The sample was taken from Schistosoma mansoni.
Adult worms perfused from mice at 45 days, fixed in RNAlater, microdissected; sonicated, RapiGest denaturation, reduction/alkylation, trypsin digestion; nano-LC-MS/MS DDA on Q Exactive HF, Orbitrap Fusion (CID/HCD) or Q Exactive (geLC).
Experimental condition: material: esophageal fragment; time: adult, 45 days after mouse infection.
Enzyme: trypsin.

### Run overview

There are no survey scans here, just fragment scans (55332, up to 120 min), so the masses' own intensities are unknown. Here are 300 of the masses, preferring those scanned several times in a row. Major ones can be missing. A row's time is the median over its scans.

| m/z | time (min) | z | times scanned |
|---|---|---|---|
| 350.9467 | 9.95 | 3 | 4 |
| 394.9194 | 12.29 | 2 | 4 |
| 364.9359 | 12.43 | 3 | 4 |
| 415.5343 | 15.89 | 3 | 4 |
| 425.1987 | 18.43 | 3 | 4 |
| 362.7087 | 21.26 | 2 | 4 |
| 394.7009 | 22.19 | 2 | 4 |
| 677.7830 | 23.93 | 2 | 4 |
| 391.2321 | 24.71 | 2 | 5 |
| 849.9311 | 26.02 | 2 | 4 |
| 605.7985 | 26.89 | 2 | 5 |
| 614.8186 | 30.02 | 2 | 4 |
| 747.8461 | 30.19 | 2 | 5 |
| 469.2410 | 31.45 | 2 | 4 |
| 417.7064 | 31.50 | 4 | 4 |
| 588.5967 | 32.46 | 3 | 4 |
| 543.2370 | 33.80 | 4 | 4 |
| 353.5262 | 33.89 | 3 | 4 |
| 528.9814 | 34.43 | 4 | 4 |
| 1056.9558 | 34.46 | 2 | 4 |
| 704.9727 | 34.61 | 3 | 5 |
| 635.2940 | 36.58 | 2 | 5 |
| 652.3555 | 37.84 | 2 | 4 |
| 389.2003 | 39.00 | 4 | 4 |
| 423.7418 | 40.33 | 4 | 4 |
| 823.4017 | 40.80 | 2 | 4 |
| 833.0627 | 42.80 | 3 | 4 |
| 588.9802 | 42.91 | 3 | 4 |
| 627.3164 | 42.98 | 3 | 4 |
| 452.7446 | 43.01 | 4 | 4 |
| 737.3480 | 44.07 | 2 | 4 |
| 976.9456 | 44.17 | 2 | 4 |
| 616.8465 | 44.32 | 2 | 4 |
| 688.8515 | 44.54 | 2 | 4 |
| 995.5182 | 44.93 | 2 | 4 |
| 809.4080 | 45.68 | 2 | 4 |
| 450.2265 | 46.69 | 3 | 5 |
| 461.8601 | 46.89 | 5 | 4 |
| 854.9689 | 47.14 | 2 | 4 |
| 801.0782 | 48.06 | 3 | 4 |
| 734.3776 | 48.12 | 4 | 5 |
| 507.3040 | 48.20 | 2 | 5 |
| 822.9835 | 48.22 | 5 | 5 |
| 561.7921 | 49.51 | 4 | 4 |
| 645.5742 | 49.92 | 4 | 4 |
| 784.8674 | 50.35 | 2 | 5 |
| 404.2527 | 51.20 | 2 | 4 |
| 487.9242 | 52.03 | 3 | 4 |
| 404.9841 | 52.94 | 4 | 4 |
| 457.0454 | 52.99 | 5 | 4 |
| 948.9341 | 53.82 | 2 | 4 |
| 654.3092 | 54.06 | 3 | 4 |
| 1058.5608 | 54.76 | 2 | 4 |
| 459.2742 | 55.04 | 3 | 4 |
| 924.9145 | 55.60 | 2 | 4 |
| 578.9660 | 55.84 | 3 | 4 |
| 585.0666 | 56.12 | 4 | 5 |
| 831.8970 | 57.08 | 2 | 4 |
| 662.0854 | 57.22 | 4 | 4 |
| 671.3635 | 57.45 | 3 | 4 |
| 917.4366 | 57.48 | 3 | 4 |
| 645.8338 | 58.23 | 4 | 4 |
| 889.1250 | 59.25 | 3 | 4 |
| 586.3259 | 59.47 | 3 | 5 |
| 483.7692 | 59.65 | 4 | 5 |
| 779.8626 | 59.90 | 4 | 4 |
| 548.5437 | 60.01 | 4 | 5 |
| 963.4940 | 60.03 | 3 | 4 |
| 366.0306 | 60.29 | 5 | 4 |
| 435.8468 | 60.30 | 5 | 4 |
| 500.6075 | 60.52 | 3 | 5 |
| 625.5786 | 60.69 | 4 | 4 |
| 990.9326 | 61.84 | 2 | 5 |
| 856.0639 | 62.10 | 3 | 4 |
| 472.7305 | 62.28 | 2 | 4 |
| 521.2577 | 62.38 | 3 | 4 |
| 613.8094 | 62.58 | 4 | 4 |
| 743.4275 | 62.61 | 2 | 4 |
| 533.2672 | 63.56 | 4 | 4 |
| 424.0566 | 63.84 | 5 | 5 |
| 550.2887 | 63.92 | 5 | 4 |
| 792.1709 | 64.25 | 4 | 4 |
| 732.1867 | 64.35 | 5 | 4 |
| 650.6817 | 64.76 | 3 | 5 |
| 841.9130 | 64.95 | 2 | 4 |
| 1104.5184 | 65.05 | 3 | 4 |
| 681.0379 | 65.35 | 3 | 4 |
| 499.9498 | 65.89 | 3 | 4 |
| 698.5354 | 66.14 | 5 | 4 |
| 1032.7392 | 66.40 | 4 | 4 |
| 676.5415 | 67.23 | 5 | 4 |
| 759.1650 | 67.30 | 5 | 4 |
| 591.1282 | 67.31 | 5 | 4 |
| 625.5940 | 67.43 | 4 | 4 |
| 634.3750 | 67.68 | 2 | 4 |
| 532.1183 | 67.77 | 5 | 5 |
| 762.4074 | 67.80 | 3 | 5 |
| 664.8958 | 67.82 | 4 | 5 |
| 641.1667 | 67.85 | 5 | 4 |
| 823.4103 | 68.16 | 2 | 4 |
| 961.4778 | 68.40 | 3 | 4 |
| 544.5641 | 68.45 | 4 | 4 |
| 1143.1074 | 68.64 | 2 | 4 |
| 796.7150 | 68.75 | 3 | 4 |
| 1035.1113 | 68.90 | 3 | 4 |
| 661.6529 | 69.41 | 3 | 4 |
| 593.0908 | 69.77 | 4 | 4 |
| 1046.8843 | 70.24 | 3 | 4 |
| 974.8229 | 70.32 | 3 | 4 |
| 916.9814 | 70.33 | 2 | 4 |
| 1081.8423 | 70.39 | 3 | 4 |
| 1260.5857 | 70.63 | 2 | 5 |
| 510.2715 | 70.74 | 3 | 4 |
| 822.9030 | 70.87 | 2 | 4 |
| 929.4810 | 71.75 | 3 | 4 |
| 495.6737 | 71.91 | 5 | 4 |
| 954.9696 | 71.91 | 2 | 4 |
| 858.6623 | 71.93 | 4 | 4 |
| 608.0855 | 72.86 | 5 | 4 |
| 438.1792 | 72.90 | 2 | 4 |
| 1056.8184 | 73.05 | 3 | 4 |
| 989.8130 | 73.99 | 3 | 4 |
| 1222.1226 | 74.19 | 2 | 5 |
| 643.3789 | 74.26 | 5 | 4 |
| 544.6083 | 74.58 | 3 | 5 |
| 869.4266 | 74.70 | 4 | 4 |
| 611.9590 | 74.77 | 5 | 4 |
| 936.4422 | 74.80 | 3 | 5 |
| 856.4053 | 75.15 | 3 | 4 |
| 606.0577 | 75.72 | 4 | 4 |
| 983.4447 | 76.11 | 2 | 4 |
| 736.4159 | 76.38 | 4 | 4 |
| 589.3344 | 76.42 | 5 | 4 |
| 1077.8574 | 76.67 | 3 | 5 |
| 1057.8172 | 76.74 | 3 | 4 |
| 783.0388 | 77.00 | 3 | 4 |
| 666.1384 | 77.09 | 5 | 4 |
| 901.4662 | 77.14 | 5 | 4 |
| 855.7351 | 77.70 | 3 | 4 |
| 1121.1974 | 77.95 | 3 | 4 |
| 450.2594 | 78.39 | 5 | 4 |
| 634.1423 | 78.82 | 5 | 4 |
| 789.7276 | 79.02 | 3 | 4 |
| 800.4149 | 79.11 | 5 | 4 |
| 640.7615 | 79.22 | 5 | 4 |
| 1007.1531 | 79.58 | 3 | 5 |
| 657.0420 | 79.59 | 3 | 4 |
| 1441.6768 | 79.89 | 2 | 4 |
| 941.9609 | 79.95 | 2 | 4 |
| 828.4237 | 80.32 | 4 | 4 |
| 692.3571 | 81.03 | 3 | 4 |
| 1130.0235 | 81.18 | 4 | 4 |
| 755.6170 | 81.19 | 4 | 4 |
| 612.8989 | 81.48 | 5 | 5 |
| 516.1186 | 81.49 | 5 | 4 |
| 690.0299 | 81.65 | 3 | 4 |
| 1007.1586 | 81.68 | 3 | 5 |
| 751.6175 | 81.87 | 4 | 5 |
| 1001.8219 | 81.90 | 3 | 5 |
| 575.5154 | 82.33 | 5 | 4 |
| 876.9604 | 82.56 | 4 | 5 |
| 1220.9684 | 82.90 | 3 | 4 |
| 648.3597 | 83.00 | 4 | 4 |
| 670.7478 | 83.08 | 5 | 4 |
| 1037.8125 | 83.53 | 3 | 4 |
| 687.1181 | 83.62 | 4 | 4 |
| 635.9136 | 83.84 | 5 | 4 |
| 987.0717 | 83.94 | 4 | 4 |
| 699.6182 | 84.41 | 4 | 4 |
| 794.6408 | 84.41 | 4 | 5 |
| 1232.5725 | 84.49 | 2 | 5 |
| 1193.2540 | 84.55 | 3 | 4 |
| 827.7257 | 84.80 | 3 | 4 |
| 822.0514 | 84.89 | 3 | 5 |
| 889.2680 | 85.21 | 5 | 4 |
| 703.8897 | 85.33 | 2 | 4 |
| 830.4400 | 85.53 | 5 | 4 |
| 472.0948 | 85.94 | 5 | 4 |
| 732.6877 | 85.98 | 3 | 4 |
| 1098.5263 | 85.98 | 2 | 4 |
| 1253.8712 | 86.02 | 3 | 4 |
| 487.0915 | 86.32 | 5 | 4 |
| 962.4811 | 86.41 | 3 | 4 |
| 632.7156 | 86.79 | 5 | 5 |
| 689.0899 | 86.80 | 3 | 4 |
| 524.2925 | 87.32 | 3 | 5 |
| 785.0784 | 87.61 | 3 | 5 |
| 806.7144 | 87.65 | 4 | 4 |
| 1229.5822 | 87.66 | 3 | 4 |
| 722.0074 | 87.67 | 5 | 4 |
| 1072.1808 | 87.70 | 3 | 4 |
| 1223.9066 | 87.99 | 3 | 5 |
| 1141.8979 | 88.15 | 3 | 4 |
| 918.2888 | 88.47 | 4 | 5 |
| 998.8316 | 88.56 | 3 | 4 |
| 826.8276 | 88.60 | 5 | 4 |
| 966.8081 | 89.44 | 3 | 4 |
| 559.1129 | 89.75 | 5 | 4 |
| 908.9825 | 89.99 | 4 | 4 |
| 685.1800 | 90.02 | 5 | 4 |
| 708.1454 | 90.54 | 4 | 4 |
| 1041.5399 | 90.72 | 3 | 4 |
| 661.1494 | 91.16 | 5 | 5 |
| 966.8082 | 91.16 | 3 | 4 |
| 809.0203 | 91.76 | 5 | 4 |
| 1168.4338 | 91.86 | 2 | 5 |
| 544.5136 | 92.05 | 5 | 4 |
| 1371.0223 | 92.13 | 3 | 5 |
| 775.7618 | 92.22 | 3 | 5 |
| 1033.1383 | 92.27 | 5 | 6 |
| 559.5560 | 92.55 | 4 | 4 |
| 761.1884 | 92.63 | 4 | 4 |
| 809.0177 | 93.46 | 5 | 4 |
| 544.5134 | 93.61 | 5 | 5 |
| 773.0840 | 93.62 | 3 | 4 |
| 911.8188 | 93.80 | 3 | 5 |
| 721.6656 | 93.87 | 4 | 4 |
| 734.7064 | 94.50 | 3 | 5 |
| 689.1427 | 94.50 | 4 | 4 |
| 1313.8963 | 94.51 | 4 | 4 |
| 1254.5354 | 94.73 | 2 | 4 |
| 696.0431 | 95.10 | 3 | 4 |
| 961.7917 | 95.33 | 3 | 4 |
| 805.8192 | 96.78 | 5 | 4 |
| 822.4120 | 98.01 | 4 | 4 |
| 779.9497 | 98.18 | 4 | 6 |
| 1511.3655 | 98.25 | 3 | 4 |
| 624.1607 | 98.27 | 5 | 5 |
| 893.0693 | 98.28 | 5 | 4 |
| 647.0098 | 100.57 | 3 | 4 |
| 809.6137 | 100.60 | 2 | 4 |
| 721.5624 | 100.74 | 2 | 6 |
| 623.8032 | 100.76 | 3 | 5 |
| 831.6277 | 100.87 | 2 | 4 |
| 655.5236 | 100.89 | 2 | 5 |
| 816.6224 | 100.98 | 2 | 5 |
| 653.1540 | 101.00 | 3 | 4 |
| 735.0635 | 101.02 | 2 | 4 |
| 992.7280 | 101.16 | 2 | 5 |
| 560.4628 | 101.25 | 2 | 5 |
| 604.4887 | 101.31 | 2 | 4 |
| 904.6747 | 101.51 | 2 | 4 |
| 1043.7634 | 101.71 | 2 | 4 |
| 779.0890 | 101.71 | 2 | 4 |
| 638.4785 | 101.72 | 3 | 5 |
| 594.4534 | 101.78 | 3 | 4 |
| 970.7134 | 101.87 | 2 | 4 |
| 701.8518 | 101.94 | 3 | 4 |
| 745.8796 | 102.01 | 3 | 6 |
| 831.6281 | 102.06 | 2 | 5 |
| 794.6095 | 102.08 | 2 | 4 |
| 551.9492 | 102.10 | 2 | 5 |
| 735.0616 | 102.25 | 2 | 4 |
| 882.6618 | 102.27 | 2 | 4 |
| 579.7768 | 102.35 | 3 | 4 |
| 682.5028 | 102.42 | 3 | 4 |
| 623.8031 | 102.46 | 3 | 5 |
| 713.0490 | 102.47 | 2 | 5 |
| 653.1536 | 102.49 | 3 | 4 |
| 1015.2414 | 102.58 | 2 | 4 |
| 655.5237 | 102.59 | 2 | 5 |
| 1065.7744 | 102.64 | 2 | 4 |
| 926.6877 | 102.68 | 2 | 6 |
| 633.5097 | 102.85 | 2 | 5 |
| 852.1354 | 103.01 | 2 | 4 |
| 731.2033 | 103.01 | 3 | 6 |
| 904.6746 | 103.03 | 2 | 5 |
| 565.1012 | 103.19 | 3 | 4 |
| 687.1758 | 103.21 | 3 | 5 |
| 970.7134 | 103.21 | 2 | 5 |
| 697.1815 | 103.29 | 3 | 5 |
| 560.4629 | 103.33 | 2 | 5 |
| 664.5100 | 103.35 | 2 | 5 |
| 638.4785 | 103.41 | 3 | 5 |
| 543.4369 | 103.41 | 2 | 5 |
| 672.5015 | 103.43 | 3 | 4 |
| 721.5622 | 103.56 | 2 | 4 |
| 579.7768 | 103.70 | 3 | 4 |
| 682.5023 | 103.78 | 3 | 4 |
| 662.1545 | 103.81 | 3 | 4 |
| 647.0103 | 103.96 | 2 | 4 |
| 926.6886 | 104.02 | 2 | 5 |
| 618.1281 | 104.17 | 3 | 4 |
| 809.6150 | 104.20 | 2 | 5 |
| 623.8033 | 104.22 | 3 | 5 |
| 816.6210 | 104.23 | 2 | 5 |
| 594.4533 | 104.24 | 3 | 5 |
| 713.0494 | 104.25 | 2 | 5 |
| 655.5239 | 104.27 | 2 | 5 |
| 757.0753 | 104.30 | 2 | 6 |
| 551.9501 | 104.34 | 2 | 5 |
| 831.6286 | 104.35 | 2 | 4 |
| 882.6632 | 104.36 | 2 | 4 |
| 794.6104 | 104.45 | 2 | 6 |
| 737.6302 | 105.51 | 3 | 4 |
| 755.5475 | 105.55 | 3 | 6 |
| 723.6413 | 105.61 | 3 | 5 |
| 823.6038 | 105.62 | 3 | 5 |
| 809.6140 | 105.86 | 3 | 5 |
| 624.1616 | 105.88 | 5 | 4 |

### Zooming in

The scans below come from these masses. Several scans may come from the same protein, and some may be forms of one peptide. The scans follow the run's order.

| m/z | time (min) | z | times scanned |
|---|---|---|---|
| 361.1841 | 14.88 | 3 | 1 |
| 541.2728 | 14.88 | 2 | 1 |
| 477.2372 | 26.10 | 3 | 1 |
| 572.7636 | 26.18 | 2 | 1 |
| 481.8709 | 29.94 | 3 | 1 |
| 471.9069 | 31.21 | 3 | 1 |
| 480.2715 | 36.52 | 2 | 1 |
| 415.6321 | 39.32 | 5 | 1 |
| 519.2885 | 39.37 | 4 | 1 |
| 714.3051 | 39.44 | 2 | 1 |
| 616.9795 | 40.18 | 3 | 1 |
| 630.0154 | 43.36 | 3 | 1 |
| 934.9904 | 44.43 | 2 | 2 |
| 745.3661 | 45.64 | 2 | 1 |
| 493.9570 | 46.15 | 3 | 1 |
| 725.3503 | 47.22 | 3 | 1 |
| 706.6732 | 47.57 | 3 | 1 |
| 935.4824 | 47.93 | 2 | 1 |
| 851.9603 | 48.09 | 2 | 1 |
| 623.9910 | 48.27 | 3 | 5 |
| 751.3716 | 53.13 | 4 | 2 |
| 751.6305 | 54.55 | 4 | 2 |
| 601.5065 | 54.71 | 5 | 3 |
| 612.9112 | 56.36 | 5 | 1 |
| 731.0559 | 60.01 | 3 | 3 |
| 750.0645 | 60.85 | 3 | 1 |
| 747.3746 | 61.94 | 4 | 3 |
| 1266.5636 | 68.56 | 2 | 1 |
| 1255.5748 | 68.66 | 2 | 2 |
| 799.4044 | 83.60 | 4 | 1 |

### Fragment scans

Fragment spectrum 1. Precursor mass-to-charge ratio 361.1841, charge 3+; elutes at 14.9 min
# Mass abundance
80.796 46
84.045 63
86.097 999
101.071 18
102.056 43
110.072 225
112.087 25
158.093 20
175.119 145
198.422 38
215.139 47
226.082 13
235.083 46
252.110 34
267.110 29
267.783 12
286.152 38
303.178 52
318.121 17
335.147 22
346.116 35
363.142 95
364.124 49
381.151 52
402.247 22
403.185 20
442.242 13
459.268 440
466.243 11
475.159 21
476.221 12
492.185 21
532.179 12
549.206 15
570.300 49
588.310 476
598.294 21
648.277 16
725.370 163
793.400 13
Shortlist:
#1 IENHEGVQR [0.99]
Labelled peaks:
mz,ion
86.097,imm L/I
588.310,y5
459.268,y4
110.072,imm H
725.370,y6
175.119,y1
363.142,internal ENH-H2O
84.045,imm E-H2O
381.151,internal ENH
303.178,y2
570.300,y5-H2O
215.139,a2
102.056,imm E
286.152,y2-NH3
252.110,internal NH
267.110,internal HE
112.087,imm R-NH3
402.247,y3
158.093,y1-NH3
101.071,imm Q
442.242,y4-NH3
476.221,b4-H2O

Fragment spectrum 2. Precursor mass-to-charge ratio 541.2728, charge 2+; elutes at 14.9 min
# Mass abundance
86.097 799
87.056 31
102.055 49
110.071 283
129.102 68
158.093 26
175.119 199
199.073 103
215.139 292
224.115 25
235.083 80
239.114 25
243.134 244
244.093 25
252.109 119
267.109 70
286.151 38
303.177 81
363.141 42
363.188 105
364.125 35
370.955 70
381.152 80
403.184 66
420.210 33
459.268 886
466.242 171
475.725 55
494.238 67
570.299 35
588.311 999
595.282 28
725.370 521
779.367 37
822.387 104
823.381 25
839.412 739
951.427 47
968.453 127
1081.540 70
Same neutral mass as scan 1, in a different charge state and at about the same time. Recurring here: that scan's y1, y2, y4, y5 and y6.
Shortlist:
#1 IENHEGVQR [0.99]
Labelled peaks:
mz,ion
588.311,y5
459.268,y4
86.097,imm L/I
839.412,y7
725.370,y6
215.139,a2
110.071,imm H
243.134,b2
175.119,y1
466.242,a4
968.453,y8
252.109,internal NH
363.188,y6^2
822.387,y7-NH3
303.177,y2
381.152,internal ENH
267.109,internal HE
1081.540,precursor
494.238,b4
475.725,y8-H2O^2
102.055,imm E
951.427,y8-NH3
363.141,internal ENH-H2O
286.151,y2-NH3
779.367,b7
570.299,y5-H2O
420.210,y7^2
87.056,imm N
158.093,y1-NH3
224.115,internal NH-CO
239.114,internal HE-CO
244.093,internal EN

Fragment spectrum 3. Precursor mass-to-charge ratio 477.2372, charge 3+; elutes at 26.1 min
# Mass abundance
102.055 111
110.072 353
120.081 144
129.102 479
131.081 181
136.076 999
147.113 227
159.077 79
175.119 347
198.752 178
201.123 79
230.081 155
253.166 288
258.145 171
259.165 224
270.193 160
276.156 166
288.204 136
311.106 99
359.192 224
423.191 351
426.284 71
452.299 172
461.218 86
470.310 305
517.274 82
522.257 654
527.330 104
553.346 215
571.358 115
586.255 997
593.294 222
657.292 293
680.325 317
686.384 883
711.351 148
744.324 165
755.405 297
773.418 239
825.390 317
Shortlist:
#1 IRVTTDSAYM(ox)EK [0.99]
Labelled peaks:
mz,ion
136.076,imm Y
586.255,y4
686.384,b6
522.257,y4-CH4SO
129.102,y1-H2O
423.191,y3
680.325,y6-CH4SO
470.310,b4
755.405,b7-H2O
657.292,y5
253.166,b2-NH3
773.418,b7
147.113,y1
359.192,y3-CH4SO
593.294,y5-CH4SO
553.346,b5-H2O
131.081,internal SA-CO
452.299,b4-H2O
258.145,y2-H2O
276.156,y2
744.324,y6
270.193,b2
571.358,b5
102.055,imm E
311.106,internal YM(ox)
201.123,internal VT
159.077,internal SA

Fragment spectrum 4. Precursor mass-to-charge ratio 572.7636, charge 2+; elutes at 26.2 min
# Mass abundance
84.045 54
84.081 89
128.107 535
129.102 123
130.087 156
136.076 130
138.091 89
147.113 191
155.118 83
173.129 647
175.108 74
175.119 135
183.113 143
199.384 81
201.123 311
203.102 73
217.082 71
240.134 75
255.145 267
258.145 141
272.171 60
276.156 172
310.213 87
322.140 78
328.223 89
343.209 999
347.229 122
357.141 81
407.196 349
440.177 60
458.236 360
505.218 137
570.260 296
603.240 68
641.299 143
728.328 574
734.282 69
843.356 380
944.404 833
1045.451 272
Shortlist:
#1 VTTDSAYMEK [0.99]
Labelled peaks:
mz,ion
944.404,y8
173.129,a2
728.328,y6
843.356,y7
407.196,y3
201.123,b2
570.260,y4
1045.451,y9
147.113,y1
276.156,y2
130.087,y1-NH3
183.113,b2-H2O
641.299,y5
258.145,y2-H2O
136.076,imm Y
129.102,y1-H2O
84.081,imm K-NH3
322.140,internal SAY
175.108,internal TT-CO
203.102,internal TT
217.082,internal TD
84.045,imm E-H2O

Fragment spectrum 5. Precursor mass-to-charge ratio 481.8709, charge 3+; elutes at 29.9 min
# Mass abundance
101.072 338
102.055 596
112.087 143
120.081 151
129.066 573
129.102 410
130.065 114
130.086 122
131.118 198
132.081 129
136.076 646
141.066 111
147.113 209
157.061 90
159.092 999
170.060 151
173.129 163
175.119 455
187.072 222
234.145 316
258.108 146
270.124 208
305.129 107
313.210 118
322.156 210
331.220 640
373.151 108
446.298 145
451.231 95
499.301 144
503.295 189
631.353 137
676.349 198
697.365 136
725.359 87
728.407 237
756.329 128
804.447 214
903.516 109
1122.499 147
Shortlist:
#1 AGEWYEDM(ox)DRR [0.90]
Labelled peaks:
mz,ion
159.092,imm W
136.076,imm Y
331.220,y2
102.055,imm E
129.066,b2
175.119,y1
101.072,a2
1122.499,y8-CH4SO
258.108,b3
112.087,imm R-NH3
313.210,y2-H2O
373.151,internal GEW

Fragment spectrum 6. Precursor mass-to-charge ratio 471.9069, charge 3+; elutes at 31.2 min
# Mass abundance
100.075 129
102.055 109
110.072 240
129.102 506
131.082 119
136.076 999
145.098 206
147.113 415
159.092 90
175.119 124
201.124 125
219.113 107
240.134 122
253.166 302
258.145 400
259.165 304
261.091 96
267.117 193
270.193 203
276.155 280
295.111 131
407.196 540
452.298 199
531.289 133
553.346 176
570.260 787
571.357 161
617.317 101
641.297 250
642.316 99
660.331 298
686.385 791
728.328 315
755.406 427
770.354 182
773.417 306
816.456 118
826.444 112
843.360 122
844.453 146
Against scan 3, this peptide measures about 15.99 Da lighter. Shared peaks include scan 3's b2, b5, b6, b7, y1 and y2. Shifted by that mass: scan 3's y3 to 407.196, y4 to 570.260, y5 to 641.297, y6 to 728.328.
Shortlist:
#1 IRVTTDSAYMEK [0.99]
Labelled peaks:
mz,ion
136.076,imm Y
686.385,b6
570.260,y4
407.196,y3
129.102,y1-H2O
755.406,b7-H2O
147.113,y1
258.145,y2-H2O
728.328,y6
773.417,b7
253.166,b2-NH3
276.155,y2
641.297,y5
270.193,b2
452.298,b4-H2O
267.117,internal YM-CO
553.346,b5-H2O
571.357,b5
844.453,b8
295.111,internal YM
201.124,internal VT
843.360,y7
816.456,a8
826.444,b8-H2O
102.055,imm E
261.091,internal ME

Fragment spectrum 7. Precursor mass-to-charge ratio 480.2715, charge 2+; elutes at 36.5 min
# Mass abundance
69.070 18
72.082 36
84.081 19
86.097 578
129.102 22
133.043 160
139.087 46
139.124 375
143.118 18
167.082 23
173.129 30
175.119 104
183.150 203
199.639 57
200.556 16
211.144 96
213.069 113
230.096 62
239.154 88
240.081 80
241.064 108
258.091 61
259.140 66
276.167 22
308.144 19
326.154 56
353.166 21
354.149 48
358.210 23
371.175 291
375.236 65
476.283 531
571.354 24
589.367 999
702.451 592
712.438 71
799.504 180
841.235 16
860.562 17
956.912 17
Shortlist:
#1 C(cam)PILTVTR [0.99]
Labelled peaks:
mz,ion
589.367,y5
702.451,y6
86.097,imm L/I
476.283,y4
371.175,b3
183.150,internal PI-CO
799.504,y7
133.043,a1
175.119,y1
211.144,internal PI
240.081,b2-H2O
259.140,y2-NH3
375.236,y3
230.096,a2
258.091,b2
72.082,imm V
571.354,y5-H2O
358.210,y3-NH3
276.167,y2
353.166,b3-H2O

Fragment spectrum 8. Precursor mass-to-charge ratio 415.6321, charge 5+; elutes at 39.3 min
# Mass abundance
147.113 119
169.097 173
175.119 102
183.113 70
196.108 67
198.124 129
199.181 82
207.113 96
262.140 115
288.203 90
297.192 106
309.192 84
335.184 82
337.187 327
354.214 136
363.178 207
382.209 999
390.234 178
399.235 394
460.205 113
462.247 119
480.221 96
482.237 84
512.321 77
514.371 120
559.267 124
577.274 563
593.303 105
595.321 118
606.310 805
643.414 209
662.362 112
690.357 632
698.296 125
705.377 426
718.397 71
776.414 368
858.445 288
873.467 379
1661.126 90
Shortlist:
#1 KGVNLPGAHVDLPAVSEKDK [0.90]
Labelled peaks:
mz,ion
382.209,b4-NH3
606.310,y5
577.274,internal PGAHVD
705.377,y6
399.235,b4
873.467,y8
776.414,y7
363.178,internal PGAH
390.234,y3
169.097,b2-NH3
462.247,internal PGAHV
147.113,y1
262.140,y2
460.205,internal SEKD
512.321,b5

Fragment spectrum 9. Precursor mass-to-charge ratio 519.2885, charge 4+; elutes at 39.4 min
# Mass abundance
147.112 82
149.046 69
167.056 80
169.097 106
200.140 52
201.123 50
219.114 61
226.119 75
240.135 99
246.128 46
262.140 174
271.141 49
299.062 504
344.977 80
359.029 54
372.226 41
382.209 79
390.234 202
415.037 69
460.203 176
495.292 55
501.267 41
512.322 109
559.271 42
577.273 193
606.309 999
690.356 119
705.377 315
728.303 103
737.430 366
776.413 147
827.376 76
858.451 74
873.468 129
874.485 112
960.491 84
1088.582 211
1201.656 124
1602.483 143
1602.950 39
Same neutral mass as scan 8, in a different charge state and at about the same time. Shared peaks include scan 8's b5, y1, y2, y3, y5, y6, y7 and y8.
Shortlist:
#1 KGVNLPGAHVDLPAVSEKDK [0.99]
Labelled peaks:
mz,ion
606.309,y5
737.430,b8
705.377,y6
1088.582,b11
390.234,y3
577.273,internal PGAHVD
460.203,internal SEKD
262.140,y2
776.413,y7
873.468,y8
1201.656,b12
874.485,b9
512.322,b5
169.097,b2-NH3
147.112,y1
382.209,b4-NH3
226.119,internal PGA
495.292,b5-NH3
271.141,internal GVN
501.267,y4-H2O
372.226,y3-H2O

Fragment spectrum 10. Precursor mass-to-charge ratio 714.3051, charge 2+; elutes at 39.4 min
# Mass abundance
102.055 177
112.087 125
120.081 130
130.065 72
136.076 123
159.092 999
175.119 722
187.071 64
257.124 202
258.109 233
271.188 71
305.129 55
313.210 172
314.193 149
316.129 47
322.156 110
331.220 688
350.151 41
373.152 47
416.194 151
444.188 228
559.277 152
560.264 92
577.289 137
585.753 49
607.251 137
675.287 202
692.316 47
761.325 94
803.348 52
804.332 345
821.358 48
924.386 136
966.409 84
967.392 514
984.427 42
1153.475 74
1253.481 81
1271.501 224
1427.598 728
Against scan 5, the neutral mass is about 16.00 Da lighter. Shared peaks include that scan's b3, y1 and y2.
Shortlist:
#1 AGEWYEDMDRR [0.99]
Labelled peaks:
mz,ion
159.092,imm W
1427.598,precursor
175.119,y1
331.220,y2
967.392,y7-NH3
804.332,y6-NH3
258.109,b3
444.188,b4
675.287,y5-NH3
102.055,imm E
313.210,y2-H2O
559.277,y4-H2O
416.194,a4
314.193,y2-NH3
607.251,b5
577.289,y4
112.087,imm R-NH3
136.076,imm Y
322.156,internal WY-CO
560.264,y4-NH3
966.409,y7-H2O
1253.481,b10
1153.475,y8-NH3
187.071,internal GE
803.348,y6-H2O
585.753,y8^2
821.358,y6
373.152,internal GEW
692.316,y5
316.129,internal EW
984.427,y7
350.151,internal WY

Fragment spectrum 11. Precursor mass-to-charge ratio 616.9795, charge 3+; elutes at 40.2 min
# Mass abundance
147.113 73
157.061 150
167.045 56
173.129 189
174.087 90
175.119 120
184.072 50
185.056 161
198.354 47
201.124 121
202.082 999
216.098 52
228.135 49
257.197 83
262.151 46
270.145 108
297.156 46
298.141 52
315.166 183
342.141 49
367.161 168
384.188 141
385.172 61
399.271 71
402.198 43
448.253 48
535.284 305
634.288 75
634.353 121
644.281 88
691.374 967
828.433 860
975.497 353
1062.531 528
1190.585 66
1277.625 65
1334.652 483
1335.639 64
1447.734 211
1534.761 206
Shortlist:
#1 SNLSIGSQSFHGVSSVSR [0.99]
Labelled peaks:
mz,ion
202.082,b2
691.374,y7
828.433,y8
1062.531,y10
1334.652,y13
975.497,y9
535.284,y5
1447.734,y14
1534.761,y15
173.129,internal LS-CO
315.166,b3
185.056,b2-NH3
384.188,b4-H2O
201.124,internal LS
634.353,y6
175.119,y1
174.087,a2
1190.585,y11
1277.625,y12
385.172,b4-NH3
298.141,b3-NH3
216.098,internal SQ
184.072,b2-H2O
228.135,internal NL
448.253,y4
262.151,y2
297.156,b3-H2O
402.198,b4

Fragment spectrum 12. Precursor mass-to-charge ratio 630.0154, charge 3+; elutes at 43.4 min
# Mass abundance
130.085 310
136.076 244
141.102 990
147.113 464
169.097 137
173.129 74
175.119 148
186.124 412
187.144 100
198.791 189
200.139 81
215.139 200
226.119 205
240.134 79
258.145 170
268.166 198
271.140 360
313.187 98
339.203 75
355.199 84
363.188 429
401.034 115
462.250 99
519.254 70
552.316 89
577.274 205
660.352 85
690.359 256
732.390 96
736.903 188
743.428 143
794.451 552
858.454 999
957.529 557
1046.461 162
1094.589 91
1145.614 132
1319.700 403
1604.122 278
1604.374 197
Shortlist:
#1 (cam)-KGVNLPGAHVDLPAVSEK [0.70]
Labelled peaks:
mz,ion
858.454,y8
141.102,internal PA-CO
957.529,y9
794.451,b8
147.113,y1
363.188,y3
186.124,b1
1319.700,y13
271.140,internal GVN
130.085,y1-NH3
577.274,internal PGAHVD
226.119,b2-NH3
268.166,internal LPG
258.145,y2-H2O
743.428,y7
169.097,internal PA
1145.614,b11
462.250,y4
1094.589,y10
552.316,b5-NH3
660.352,y13^2
355.199,internal PAVS
339.203,internal LPGA

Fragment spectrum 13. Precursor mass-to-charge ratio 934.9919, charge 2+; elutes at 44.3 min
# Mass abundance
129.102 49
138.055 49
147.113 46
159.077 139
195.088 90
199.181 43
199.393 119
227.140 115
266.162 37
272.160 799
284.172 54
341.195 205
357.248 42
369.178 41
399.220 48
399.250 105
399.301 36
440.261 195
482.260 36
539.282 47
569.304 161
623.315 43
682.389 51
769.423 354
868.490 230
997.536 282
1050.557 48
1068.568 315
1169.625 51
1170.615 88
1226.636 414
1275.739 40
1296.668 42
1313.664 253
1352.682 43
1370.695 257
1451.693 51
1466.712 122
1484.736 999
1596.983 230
Shortlist:
#1 TGLINGSGTAEVSLEVGHK [0.99]
Labelled peaks:
mz,ion
1484.736,y15
272.160,b3
1226.636,y12
769.423,y7
1068.568,y10
997.536,y9
1370.695,y14
1313.664,y13
868.490,y8
341.195,y3
440.261,y4
569.304,y5
159.077,b2
1466.712,y15-H2O
195.088,internal GH
284.172,y2
682.389,y6
1169.625,y11
129.102,y1-H2O
1050.557,y10-H2O
539.282,b6-NH3
147.113,y1
1352.682,y14-H2O
266.162,y2-H2O
482.260,b5-NH3

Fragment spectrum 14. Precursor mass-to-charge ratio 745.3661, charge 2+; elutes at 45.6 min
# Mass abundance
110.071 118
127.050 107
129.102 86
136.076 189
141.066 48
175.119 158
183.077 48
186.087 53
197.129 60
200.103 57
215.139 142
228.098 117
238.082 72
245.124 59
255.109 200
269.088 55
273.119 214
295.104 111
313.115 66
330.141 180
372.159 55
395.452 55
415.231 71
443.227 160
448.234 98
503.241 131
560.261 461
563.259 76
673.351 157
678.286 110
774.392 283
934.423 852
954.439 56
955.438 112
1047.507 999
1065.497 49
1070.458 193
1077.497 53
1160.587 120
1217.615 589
Shortlist:
#1 (cam)-NTGIIC(cam)TIGPAC(cam)R [0.70]
Labelled peaks:
mz,ion
1047.507,y9
934.423,y8
1217.615,y11
560.261,y5
774.392,y7
273.119,b2
255.109,b2-H2O
330.141,b3
443.227,b4
175.119,y1
673.351,y6
215.139,internal TI
503.241,y4
1160.587,y10
415.231,a4
313.115,b3-NH3
197.129,internal TI-H2O
245.124,a2

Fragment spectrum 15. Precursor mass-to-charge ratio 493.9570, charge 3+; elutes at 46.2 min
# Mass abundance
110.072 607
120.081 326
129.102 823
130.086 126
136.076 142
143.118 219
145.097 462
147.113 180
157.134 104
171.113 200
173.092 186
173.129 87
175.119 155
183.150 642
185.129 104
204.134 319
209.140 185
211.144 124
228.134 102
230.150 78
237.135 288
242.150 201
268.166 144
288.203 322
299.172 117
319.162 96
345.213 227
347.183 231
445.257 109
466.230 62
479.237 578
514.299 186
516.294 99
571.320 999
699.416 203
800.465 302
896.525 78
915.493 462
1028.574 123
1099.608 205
Shortlist:
#1 PIGIALDTKGPEIR [0.99]
Labelled peaks:
mz,ion
571.320,y5
183.150,a2
915.493,y8
288.203,y2
800.465,y7
1099.608,y10
699.416,y6
242.150,internal GIA
514.299,y4
175.119,y1
268.166,b3
211.144,b2
1028.574,y9

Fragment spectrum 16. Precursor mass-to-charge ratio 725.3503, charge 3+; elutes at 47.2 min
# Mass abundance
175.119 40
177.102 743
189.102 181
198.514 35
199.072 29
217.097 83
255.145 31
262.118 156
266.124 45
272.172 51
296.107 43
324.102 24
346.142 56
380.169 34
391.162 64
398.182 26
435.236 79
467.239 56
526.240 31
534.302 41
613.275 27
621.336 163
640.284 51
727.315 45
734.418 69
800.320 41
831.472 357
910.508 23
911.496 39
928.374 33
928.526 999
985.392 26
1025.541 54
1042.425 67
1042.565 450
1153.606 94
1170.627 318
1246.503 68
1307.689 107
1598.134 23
Shortlist:
#1 (cam)-FGEESPYHQNPPLSVYPR [0.70]
Labelled peaks:
mz,ion
928.526,y8
177.102,a1
1042.565,y9
831.472,y7
1170.627,y10
621.336,y5
262.118,b2
1307.689,y11
1153.606,y10-NH3
435.236,y3
734.418,y6
1246.503,b10
391.162,b3
1025.541,y9-NH3
272.172,y2
640.284,internal PYHQN
266.124,internal HQ
534.302,y4
175.119,y1
911.496,y8-NH3
380.169,internal HQN
526.240,internal PYHQ
255.145,y2-NH3
398.182,internal PYH
910.508,y8-H2O

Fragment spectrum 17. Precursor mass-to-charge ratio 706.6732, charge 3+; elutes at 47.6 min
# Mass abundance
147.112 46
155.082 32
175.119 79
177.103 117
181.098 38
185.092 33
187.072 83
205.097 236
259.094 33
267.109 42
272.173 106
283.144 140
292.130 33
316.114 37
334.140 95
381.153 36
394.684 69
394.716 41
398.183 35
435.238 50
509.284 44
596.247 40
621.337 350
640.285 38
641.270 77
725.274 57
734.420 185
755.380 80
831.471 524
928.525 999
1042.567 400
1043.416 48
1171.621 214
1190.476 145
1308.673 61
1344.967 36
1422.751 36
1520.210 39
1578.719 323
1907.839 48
Shortlist:
#1 FGEESPYHQ(deam)NPPLSVYPR [0.85]
#2 FGEESPYHQN(deam)PPLSVYPR [0.10]
Labelled peaks, taking the likeliest candidate:
mz,ion
928.525,y8
831.471,y7
1042.567,y9
621.337,y5
205.097,b2
1171.621,y10
734.420,y6
1190.476,b10
177.103,a2
272.173,y2
334.140,b3
187.072,internal GE
175.119,y1
641.270,internal PYHQ(deam)N
1308.673,y11
435.238,y3
267.109,internal HQ(deam)
316.114,internal GEE
381.153,internal HQ(deam)N
398.183,internal PYH
185.092,internal SP
259.094,internal EE

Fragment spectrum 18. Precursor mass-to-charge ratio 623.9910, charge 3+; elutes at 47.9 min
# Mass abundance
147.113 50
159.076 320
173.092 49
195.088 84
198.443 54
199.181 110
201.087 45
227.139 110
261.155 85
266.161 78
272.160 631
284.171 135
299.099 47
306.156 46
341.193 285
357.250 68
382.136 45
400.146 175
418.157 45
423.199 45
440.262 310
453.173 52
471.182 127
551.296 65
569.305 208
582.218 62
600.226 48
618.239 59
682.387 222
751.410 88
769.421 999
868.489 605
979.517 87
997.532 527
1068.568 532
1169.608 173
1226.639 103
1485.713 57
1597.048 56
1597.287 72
Against scan 13, the neutral mass is about 0.98 Da heavier. Recurring here: that scan's y5, y6, y7, y8, y9, y10, y11 and y12. Moved by the same mass: that scan's y15 to 1485.713.
Shortlist:
#1 TGLIN(deam)GSGTAEVSLEVGHK [0.95]
Labelled peaks:
mz,ion
769.421,y7
272.160,b3
868.489,y8
1068.568,y10
997.532,y9
159.076,b2
440.262,y4
341.193,y3
682.387,y6
569.305,y5
1169.608,y11
284.171,y2
1226.639,y12
751.410,y7-H2O
979.517,y9-H2O
195.088,internal GH
266.161,y2-H2O
551.296,y5-H2O
1485.713,y15
147.113,y1
173.092,internal TA
201.087,internal AE
423.199,internal EVGH

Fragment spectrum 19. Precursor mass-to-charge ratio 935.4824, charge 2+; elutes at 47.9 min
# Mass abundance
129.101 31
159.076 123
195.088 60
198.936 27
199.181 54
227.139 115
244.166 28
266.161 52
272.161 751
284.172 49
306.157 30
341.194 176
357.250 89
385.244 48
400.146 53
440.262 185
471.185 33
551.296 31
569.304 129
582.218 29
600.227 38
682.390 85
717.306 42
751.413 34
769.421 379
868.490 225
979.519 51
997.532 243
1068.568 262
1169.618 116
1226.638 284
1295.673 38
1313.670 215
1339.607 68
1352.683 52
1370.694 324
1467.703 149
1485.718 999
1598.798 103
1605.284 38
Same neutral mass as scan 18, at another charge and at about the same time. Recurring here: scan 18's y6, y7, y8, y9, y10, y11, y12 and y15.
Shortlist:
#1 TGLIN(deam)GSGTAEVSLEVGHK [0.99]
Labelled peaks:
mz,ion
1485.718,y15
272.161,b3
769.421,y7
1370.694,y14
1226.638,y12
1068.568,y10
997.532,y9
868.490,y8
1313.670,y13
440.262,y4
341.194,y3
1467.703,y15-H2O
569.304,y5
159.076,b2
1169.618,y11
1598.798,y16
357.250,a4
682.390,y6
195.088,internal GH
1352.683,y14-H2O
266.161,y2-H2O
979.519,y9-H2O
284.172,y2
385.244,b4
751.413,y7-H2O
551.296,y5-H2O
129.101,y1-H2O
244.166,a3

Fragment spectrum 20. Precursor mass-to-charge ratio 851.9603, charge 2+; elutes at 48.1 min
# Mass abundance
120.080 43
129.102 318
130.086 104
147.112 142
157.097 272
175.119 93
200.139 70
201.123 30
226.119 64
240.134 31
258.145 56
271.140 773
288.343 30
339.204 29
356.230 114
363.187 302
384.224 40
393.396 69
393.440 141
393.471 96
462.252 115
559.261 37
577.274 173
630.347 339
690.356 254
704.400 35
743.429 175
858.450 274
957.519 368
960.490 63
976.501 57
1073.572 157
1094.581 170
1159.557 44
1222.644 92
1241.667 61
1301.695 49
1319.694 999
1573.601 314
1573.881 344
Shortlist:
#1 GVNLPGAHVDLPAVSEK [0.99]
Labelled peaks:
mz,ion
1319.694,y13
271.140,b3
957.519,y9
630.347,y6
129.102,a2
363.187,y3
858.450,y8
157.097,b2
743.429,y7
577.274,internal PGAHVD
1094.581,y10
1073.572,b11
147.112,y1
462.252,y4
356.230,a4
130.086,y1-NH3
1222.644,y12
226.119,internal PGA
960.490,b10
1241.667,b13
258.145,y2-H2O
1301.695,y13-H2O
384.224,b4
339.204,internal LPGA

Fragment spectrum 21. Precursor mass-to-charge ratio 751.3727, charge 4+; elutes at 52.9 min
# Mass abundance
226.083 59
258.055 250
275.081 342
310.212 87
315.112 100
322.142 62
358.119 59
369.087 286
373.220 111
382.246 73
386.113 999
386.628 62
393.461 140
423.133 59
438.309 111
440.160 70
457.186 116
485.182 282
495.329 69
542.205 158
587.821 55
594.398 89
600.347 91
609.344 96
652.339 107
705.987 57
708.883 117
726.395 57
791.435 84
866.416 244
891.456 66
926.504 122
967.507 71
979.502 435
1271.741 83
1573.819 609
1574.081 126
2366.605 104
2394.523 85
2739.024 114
Shortlist:
#1 C(cam)NQ(-nh3)VGKPVIC(cam)ATQM(ox)LESMTTKPRPTR [0.35]
Labelled peaks:
mz,ion
386.113,b3
979.502,b9
275.081,b2
369.087,b3-NH3
485.182,b4
258.055,b2-NH3
866.416,b8
542.205,b5
708.883,y12^2
457.186,a4
373.220,y3
438.309,internal KPVI
652.339,y11^2
609.344,y5-NH3
310.212,internal PVI
382.246,internal VGKP
358.119,a3
226.083,internal NQ(-nh3)
587.821,y10^2

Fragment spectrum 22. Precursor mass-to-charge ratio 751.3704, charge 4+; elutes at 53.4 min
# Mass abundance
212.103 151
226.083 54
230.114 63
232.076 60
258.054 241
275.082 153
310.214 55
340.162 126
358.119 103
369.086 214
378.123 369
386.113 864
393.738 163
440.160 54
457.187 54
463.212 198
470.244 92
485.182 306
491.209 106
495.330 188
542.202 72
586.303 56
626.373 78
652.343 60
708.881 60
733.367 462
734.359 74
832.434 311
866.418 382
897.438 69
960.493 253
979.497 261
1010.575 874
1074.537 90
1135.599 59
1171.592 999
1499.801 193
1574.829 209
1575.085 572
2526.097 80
Shortlist:
#1 C(cam)NQ(-nh3)VGKPVIC(cam)ATQM(ox)LESMTTKPRPTR [0.35]
#2 C(cam)N(-nh3)QVGKPVIC(cam)ATQM(ox)LESMTTKPRPTR [0.05]
Labelled peaks, taking the likeliest candidate:
mz,ion
386.113,b3
866.418,b8
485.182,b4
979.497,b9
258.054,b2-NH3
369.086,b3-NH3
1499.801,y13-CH4SO
275.082,b2
358.119,a3
470.244,internal PVIC(cam)
626.373,y5
542.202,b5
708.881,y12^2
652.343,y11^2
310.214,internal PVI
457.187,a4

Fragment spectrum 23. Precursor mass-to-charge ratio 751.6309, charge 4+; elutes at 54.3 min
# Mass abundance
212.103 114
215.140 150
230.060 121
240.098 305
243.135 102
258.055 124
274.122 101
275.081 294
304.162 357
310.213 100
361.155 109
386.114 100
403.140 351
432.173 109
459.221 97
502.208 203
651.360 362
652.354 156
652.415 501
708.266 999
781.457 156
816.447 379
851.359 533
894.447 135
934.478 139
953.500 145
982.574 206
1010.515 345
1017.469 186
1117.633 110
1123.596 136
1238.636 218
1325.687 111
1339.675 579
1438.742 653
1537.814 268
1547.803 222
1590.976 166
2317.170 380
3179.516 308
Shortlist:
#1 C(cam)NQVGKPVIC(cam)ATQMLESMTTKPRPTR [0.60]
Labelled peaks:
mz,ion
2317.170,y20
403.140,b3
275.081,b2
1547.803,y13
502.208,b4
258.055,b2-NH3
386.114,b3-NH3

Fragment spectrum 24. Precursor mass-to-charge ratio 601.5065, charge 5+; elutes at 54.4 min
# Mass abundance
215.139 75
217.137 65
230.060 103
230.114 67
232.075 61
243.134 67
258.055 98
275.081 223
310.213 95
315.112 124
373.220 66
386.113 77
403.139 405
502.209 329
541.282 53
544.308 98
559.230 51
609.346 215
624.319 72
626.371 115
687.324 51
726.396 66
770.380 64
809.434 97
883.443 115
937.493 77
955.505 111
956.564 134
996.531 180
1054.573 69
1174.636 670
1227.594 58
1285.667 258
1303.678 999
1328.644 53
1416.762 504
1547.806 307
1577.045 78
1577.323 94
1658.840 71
Shortlist:
#1 C(cam)NQVGKPVIC(cam)ATQMLESMTTKPRPTR [0.99]
Labelled peaks:
mz,ion
1303.678,y11
1174.636,y10
1416.762,y12
403.139,b3
502.209,b4
1547.806,y13
1285.667,y11-H2O
275.081,b2
609.346,y5-NH3
996.531,b9
956.564,y8
626.371,y5
883.443,b8
544.308,y9^2
258.055,b2-NH3
310.213,internal PVI
386.113,b3-NH3
215.139,internal LE-CO
1658.840,y14-NH3
243.134,internal LE
230.114,internal TQ
373.220,y3
232.075,internal C(cam)A
1227.594,b11
541.282,internal PVIC(cam)A
1328.644,b12
559.230,b5
687.324,b6

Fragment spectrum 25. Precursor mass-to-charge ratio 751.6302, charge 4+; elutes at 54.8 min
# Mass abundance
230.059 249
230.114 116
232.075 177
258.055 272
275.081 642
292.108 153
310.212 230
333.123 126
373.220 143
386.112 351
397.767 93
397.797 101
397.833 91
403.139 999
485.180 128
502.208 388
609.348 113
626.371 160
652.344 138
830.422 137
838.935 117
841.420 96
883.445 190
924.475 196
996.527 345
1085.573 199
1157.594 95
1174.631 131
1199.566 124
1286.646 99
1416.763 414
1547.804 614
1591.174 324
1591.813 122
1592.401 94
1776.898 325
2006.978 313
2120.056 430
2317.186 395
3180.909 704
Same neutral mass as scan 24, in a different charge state and at about the same time. The peaks in common include scan 24's b4, b8, b9, y3, y5, y10, y12 and y13.
Shortlist:
#1 C(cam)NQVGKPVIC(cam)ATQMLESMTTKPRPTR [0.99]
Labelled peaks:
mz,ion
403.139,b3
275.081,b2
1547.804,y13
1416.763,y12
2317.186,y20
502.208,b4
386.112,b3-NH3
996.527,b9
1776.898,y15
258.055,b2-NH3
310.212,internal PVI
924.475,y16^2
883.445,b8
232.075,internal C(cam)A
626.371,y5
373.220,y3
652.344,y11^2
1174.631,y10
485.180,b4-NH3
333.123,internal C(cam)AT
230.114,internal TQ
609.348,y5-NH3
1286.646,y11-NH3

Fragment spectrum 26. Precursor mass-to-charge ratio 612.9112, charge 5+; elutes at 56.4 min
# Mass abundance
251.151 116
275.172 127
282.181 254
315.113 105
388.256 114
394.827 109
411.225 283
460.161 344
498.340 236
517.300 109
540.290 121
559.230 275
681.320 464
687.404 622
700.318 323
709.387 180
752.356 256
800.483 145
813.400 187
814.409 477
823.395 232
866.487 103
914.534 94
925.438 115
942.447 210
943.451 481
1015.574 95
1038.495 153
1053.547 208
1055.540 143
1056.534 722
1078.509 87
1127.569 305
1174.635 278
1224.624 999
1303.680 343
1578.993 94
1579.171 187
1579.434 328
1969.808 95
Shortlist:
#1 (cam)-C(cam)NQVGKPVIC(cam)ATQMLESMTTKPRPTR [0.35]
Labelled peaks:
mz,ion
460.161,b3
1303.680,y11
1174.635,y10
559.230,b4
823.395,b7-H2O
1053.547,b9

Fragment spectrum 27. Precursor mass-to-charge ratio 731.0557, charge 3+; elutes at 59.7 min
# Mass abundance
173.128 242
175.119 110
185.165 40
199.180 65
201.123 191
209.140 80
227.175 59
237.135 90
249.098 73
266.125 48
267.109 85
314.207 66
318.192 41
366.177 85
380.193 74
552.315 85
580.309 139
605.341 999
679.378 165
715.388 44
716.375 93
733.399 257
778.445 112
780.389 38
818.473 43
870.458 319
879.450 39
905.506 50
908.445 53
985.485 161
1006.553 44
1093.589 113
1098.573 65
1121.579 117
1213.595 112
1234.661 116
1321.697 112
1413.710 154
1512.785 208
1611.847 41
Shortlist:
#1 SLLEHVVSLDIDHQPAYVR [0.99]
Labelled peaks:
mz,ion
605.341,y5
870.458,y7
733.399,y6
173.128,a2
1512.785,y13
201.123,b2
679.378,b6
985.485,y8
1413.710,y12
580.309,b5
1093.589,b10
778.445,b7
1213.595,y10
1321.697,b12
175.119,y1
716.375,y6-NH3
237.135,internal HV
267.109,internal EH
366.177,internal EHV
552.315,a5
209.140,internal HV-CO
380.193,internal LEH
249.098,internal EH-H2O
314.207,b3
1098.573,y9
199.180,internal LL-CO
227.175,internal LL
266.125,internal HQ
1611.847,y14

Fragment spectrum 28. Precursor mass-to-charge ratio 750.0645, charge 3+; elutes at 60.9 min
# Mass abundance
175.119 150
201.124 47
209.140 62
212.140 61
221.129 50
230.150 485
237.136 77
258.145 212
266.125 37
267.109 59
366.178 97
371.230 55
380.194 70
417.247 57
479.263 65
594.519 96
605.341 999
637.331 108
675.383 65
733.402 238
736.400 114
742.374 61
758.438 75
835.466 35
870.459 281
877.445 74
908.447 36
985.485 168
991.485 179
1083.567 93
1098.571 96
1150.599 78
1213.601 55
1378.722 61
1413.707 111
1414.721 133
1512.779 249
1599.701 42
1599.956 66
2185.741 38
Relative to scan 27, the neutral mass is about 57.03 Da heavier. The peaks in common include scan 27's y5, y6, y7, y8, y9, y10, y12 and y13. Shifted by that mass: that scan's b2 to 258.145, b3 to 371.230, b5 to 637.331, b6 to 736.400, b7 to 835.466.
Shortlist:
#1 (cam)-SLLEHVVSLDIDHQPAYVR [0.70]
Labelled peaks:
mz,ion
605.341,y5
230.150,a2
870.459,y7
1512.779,y13
733.402,y6
258.145,b2
985.485,y8
175.119,y1
1414.721,y12 iso1
736.400,b6
1413.707,y12
637.331,b5
366.178,internal EHV
1098.571,y9
237.136,internal HV
380.194,internal LEH
479.263,internal LEHV
209.140,internal HV-CO
1378.722,b12
267.109,internal EH
371.230,b3
1213.601,y10
201.124,internal SL
266.125,internal HQ
835.466,b7

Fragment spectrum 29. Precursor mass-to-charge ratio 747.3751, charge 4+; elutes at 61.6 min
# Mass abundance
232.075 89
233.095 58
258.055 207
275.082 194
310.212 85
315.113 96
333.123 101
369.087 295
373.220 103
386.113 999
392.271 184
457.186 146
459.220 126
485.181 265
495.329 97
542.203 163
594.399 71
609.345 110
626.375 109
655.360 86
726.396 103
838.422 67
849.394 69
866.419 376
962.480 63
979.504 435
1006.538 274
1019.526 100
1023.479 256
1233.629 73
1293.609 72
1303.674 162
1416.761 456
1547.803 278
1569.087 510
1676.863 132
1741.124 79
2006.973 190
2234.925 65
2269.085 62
Shortlist:
#1 C(cam)NQ(-nh3)VGKPVIC(cam)ATQMLESMTTKPRPTR [0.35]
#2 C(cam)N(-nh3)QVGKPVIC(cam)ATQMLESMTTKPRPTR [0.05]
Labelled peaks, taking the likeliest candidate:
mz,ion
386.113,b3
1416.761,y12
979.504,b9
866.419,b8
369.087,b3-NH3
1547.803,y13
485.181,b4
258.055,b2-NH3
275.082,b2
542.203,b5
1303.674,y11
457.186,a4
609.345,y5-NH3
626.375,y5
373.220,y3
333.123,internal C(cam)AT
315.113,internal C(cam)AT-H2O
232.075,internal C(cam)A
310.212,internal PVI
1293.609,b12-H2O
849.394,b8-NH3
838.422,a8
962.480,b9-NH3
233.095,internal MT

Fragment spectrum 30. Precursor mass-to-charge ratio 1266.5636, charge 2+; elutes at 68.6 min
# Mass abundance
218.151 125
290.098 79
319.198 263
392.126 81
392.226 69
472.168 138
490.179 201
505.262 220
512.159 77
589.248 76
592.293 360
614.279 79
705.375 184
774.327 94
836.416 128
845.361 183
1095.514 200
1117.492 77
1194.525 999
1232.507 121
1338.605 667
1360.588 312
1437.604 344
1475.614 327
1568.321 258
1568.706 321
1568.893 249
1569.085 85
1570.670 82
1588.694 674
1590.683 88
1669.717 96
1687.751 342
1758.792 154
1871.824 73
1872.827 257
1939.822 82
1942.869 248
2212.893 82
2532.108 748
Shortlist:
#1 AESSDVANAVLDGADC(cam)VMLSGETAK and a sodium ion in place of a proton (+21.982 Da), position not fixed by the fragments [0.90]
Labelled peaks:
mz,ion
1194.525,b12
2532.108,precursor
1588.694,y15
1338.605,y13
592.293,y6
1437.604,b15
1687.751,y16
1475.614,y14
319.198,y3
1872.827,y18
505.262,y5
490.179,b5
1095.514,y10
705.375,y7
845.361,b9
1758.792,y17
472.168,b5-H2O
836.416,y8
218.151,y2
774.327,b8
1570.670,y15-H2O
290.098,internal SSD
589.248,b6

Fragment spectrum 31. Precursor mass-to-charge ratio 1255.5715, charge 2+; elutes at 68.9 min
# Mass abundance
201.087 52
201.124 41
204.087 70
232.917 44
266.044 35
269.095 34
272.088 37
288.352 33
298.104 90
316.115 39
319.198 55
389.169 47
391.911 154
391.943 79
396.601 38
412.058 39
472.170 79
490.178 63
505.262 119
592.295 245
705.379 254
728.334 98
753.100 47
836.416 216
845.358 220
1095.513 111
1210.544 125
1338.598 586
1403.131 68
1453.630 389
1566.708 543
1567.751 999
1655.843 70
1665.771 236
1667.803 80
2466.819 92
Against scan 30, this peptide measures about 21.98 Da lighter. The peaks in common include that scan's b9, y3, y5, y6, y7, y8, y10 and y13. Shifted by that mass: that scan's y14 to 1453.630, y15 to 1566.708, y16 to 1665.771.
Shortlist:
#1 AESSDVANAVLDGADC(cam)VMLSGETAK [0.99]
Labelled peaks:
mz,ion
1338.598,y13
1566.708,y15
1453.630,y14
705.379,y7
592.295,y6
1665.771,y16
845.358,b9
836.416,y8
1210.544,y11
505.262,y5
1095.513,y10
472.170,b5-H2O
490.178,b5
319.198,y3
201.087,b2
389.169,internal SSDV
201.124,y2-NH3

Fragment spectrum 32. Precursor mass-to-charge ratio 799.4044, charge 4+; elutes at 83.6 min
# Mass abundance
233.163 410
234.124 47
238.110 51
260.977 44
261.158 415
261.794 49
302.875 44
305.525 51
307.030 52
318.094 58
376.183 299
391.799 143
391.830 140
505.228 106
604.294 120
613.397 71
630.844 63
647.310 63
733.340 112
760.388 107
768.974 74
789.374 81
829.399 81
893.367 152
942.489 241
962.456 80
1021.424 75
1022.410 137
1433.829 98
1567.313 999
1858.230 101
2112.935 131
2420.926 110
Shortlist:
#1 IFVDDGLLSLVVLDKGPDYLEC(cam)EVEN(deam)GGK [0.75]
Labelled peaks:
mz,ion
261.158,b2
233.163,a2
376.183,y4
942.489,b9-H2O
893.367,y8
1022.410,y9
604.294,y6
733.340,y7
760.388,b7
505.228,y5
647.310,b6

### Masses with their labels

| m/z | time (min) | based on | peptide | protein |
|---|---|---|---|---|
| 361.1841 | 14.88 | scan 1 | IENHEGVQR | Pyruvate kinase (A0A3Q0KH21) |
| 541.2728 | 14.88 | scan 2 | IENHEGVQR | Pyruvate kinase (A0A3Q0KH21) |
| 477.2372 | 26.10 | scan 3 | IRVTTDSAYM(ox)EK | Pyruvate kinase (A0A3Q0KH21) |
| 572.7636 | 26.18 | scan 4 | VTTDSAYMEK | Pyruvate kinase (A0A3Q0KH21) |
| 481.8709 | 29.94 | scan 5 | AGEWYEDM(ox)DRR | Pyruvate kinase (A0A3Q0KH21) |
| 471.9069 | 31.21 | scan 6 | IRVTTDSAYMEK | Pyruvate kinase (A0A3Q0KH21) |
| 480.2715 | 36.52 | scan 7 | C(cam)PILTVTR | Pyruvate kinase (A0A3Q0KH21) |
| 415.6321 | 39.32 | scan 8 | KGVNLPGAHVDLPAVSEKDK | Pyruvate kinase (A0A3Q0KH21) |
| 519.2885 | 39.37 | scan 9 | KGVNLPGAHVDLPAVSEKDK | Pyruvate kinase (A0A3Q0KH21) |
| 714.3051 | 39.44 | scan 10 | AGEWYEDMDRR | Pyruvate kinase (A0A3Q0KH21) |
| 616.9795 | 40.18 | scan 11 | SNLSIGSQSFHGVSSVSR | Pyruvate kinase (A0A3Q0KH21) |
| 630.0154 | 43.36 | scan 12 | (cam)-KGVNLPGAHVDLPAVSEK (uncertain) | Pyruvate kinase (A0A3Q0KH21), if the peptide is right |
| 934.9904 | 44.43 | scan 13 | TGLINGSGTAEVSLEVGHK | Pyruvate kinase (A0A3Q0KH21) |
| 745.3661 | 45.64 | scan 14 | (cam)-NTGIIC(cam)TIGPAC(cam)R (uncertain) | Pyruvate kinase (A0A3Q0KH21), if the peptide is right |
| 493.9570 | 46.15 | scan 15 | PIGIALDTKGPEIR | Pyruvate kinase (A0A3Q0KH21) |
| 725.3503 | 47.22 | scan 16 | (cam)-FGEESPYHQNPPLSVYPR (uncertain) | Pyruvate kinase (A0A3Q0KH21), if the peptide is right |
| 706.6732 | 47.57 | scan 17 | FGEESPYHQ(deam)NPPLSVYPR (site uncertain) | Pyruvate kinase (A0A3Q0KH21) |
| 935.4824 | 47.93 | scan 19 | TGLIN(deam)GSGTAEVSLEVGHK | Pyruvate kinase (A0A3Q0KH21) |
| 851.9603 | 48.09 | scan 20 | GVNLPGAHVDLPAVSEK | Pyruvate kinase (A0A3Q0KH21) |
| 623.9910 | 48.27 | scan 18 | TGLIN(deam)GSGTAEVSLEVGHK | Pyruvate kinase (A0A3Q0KH21) |
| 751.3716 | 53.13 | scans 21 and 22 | C(cam)NQ(-nh3)VGKPVIC(cam)ATQM(ox)LESMTTKPRPTR (only a guess) | Pyruvate kinase (A0A3Q0KH21), if the peptide is right |
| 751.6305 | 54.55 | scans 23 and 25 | C(cam)NQVGKPVIC(cam)ATQMLESMTTKPRPTR | Pyruvate kinase (A0A3Q0KH21) |
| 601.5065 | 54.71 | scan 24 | C(cam)NQVGKPVIC(cam)ATQMLESMTTKPRPTR | Pyruvate kinase (A0A3Q0KH21) |
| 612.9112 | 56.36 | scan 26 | (cam)-C(cam)NQVGKPVIC(cam)ATQMLESMTTKPRPTR (only a guess) | Pyruvate kinase (A0A3Q0KH21), if the peptide is right |
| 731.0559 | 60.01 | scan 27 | SLLEHVVSLDIDHQPAYVR | Pyruvate kinase (A0A3Q0KH21) |
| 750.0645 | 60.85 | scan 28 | (cam)-SLLEHVVSLDIDHQPAYVR (uncertain) | Pyruvate kinase (A0A3Q0KH21), if the peptide is right |
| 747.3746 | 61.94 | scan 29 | C(cam)NQ(-nh3)VGKPVIC(cam)ATQMLESMTTKPRPTR (only a guess) | Pyruvate kinase (A0A3Q0KH21), if the peptide is right |
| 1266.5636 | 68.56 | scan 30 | AESSDVANAVLDGADC(cam)VMLSGETAK plus a sodium ion in place of a proton (+21.982 Da), site not determined | Pyruvate kinase (A0A3Q0KH21) |
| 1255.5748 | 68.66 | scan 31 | AESSDVANAVLDGADC(cam)VMLSGETAK | Pyruvate kinase (A0A3Q0KH21) |
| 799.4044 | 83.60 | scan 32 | IFVDDGLLSLVVLDKGPDYLEC(cam)EVEN(deam)GGK (uncertain) | Pyruvate kinase (A0A3Q0KH21), if the peptide is right |

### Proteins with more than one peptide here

- Scans 1, 2, 3, 4, 5, 6, 7, 8, 9, 10, 11, 13, 15, 17, 18, 19, 20, 24, 25, 27, 30 and 31: 14 peptides of Pyruvate kinase (A0A3Q0KH21). These scans cover residues 4-58, 119-163, 219-238, 283-291, 329-379, 460-467 and 491-501 of its 561 residues. Scans 12, 14, 16, 21, 22, 23, 26, 28, 29 and 32 may belong here too.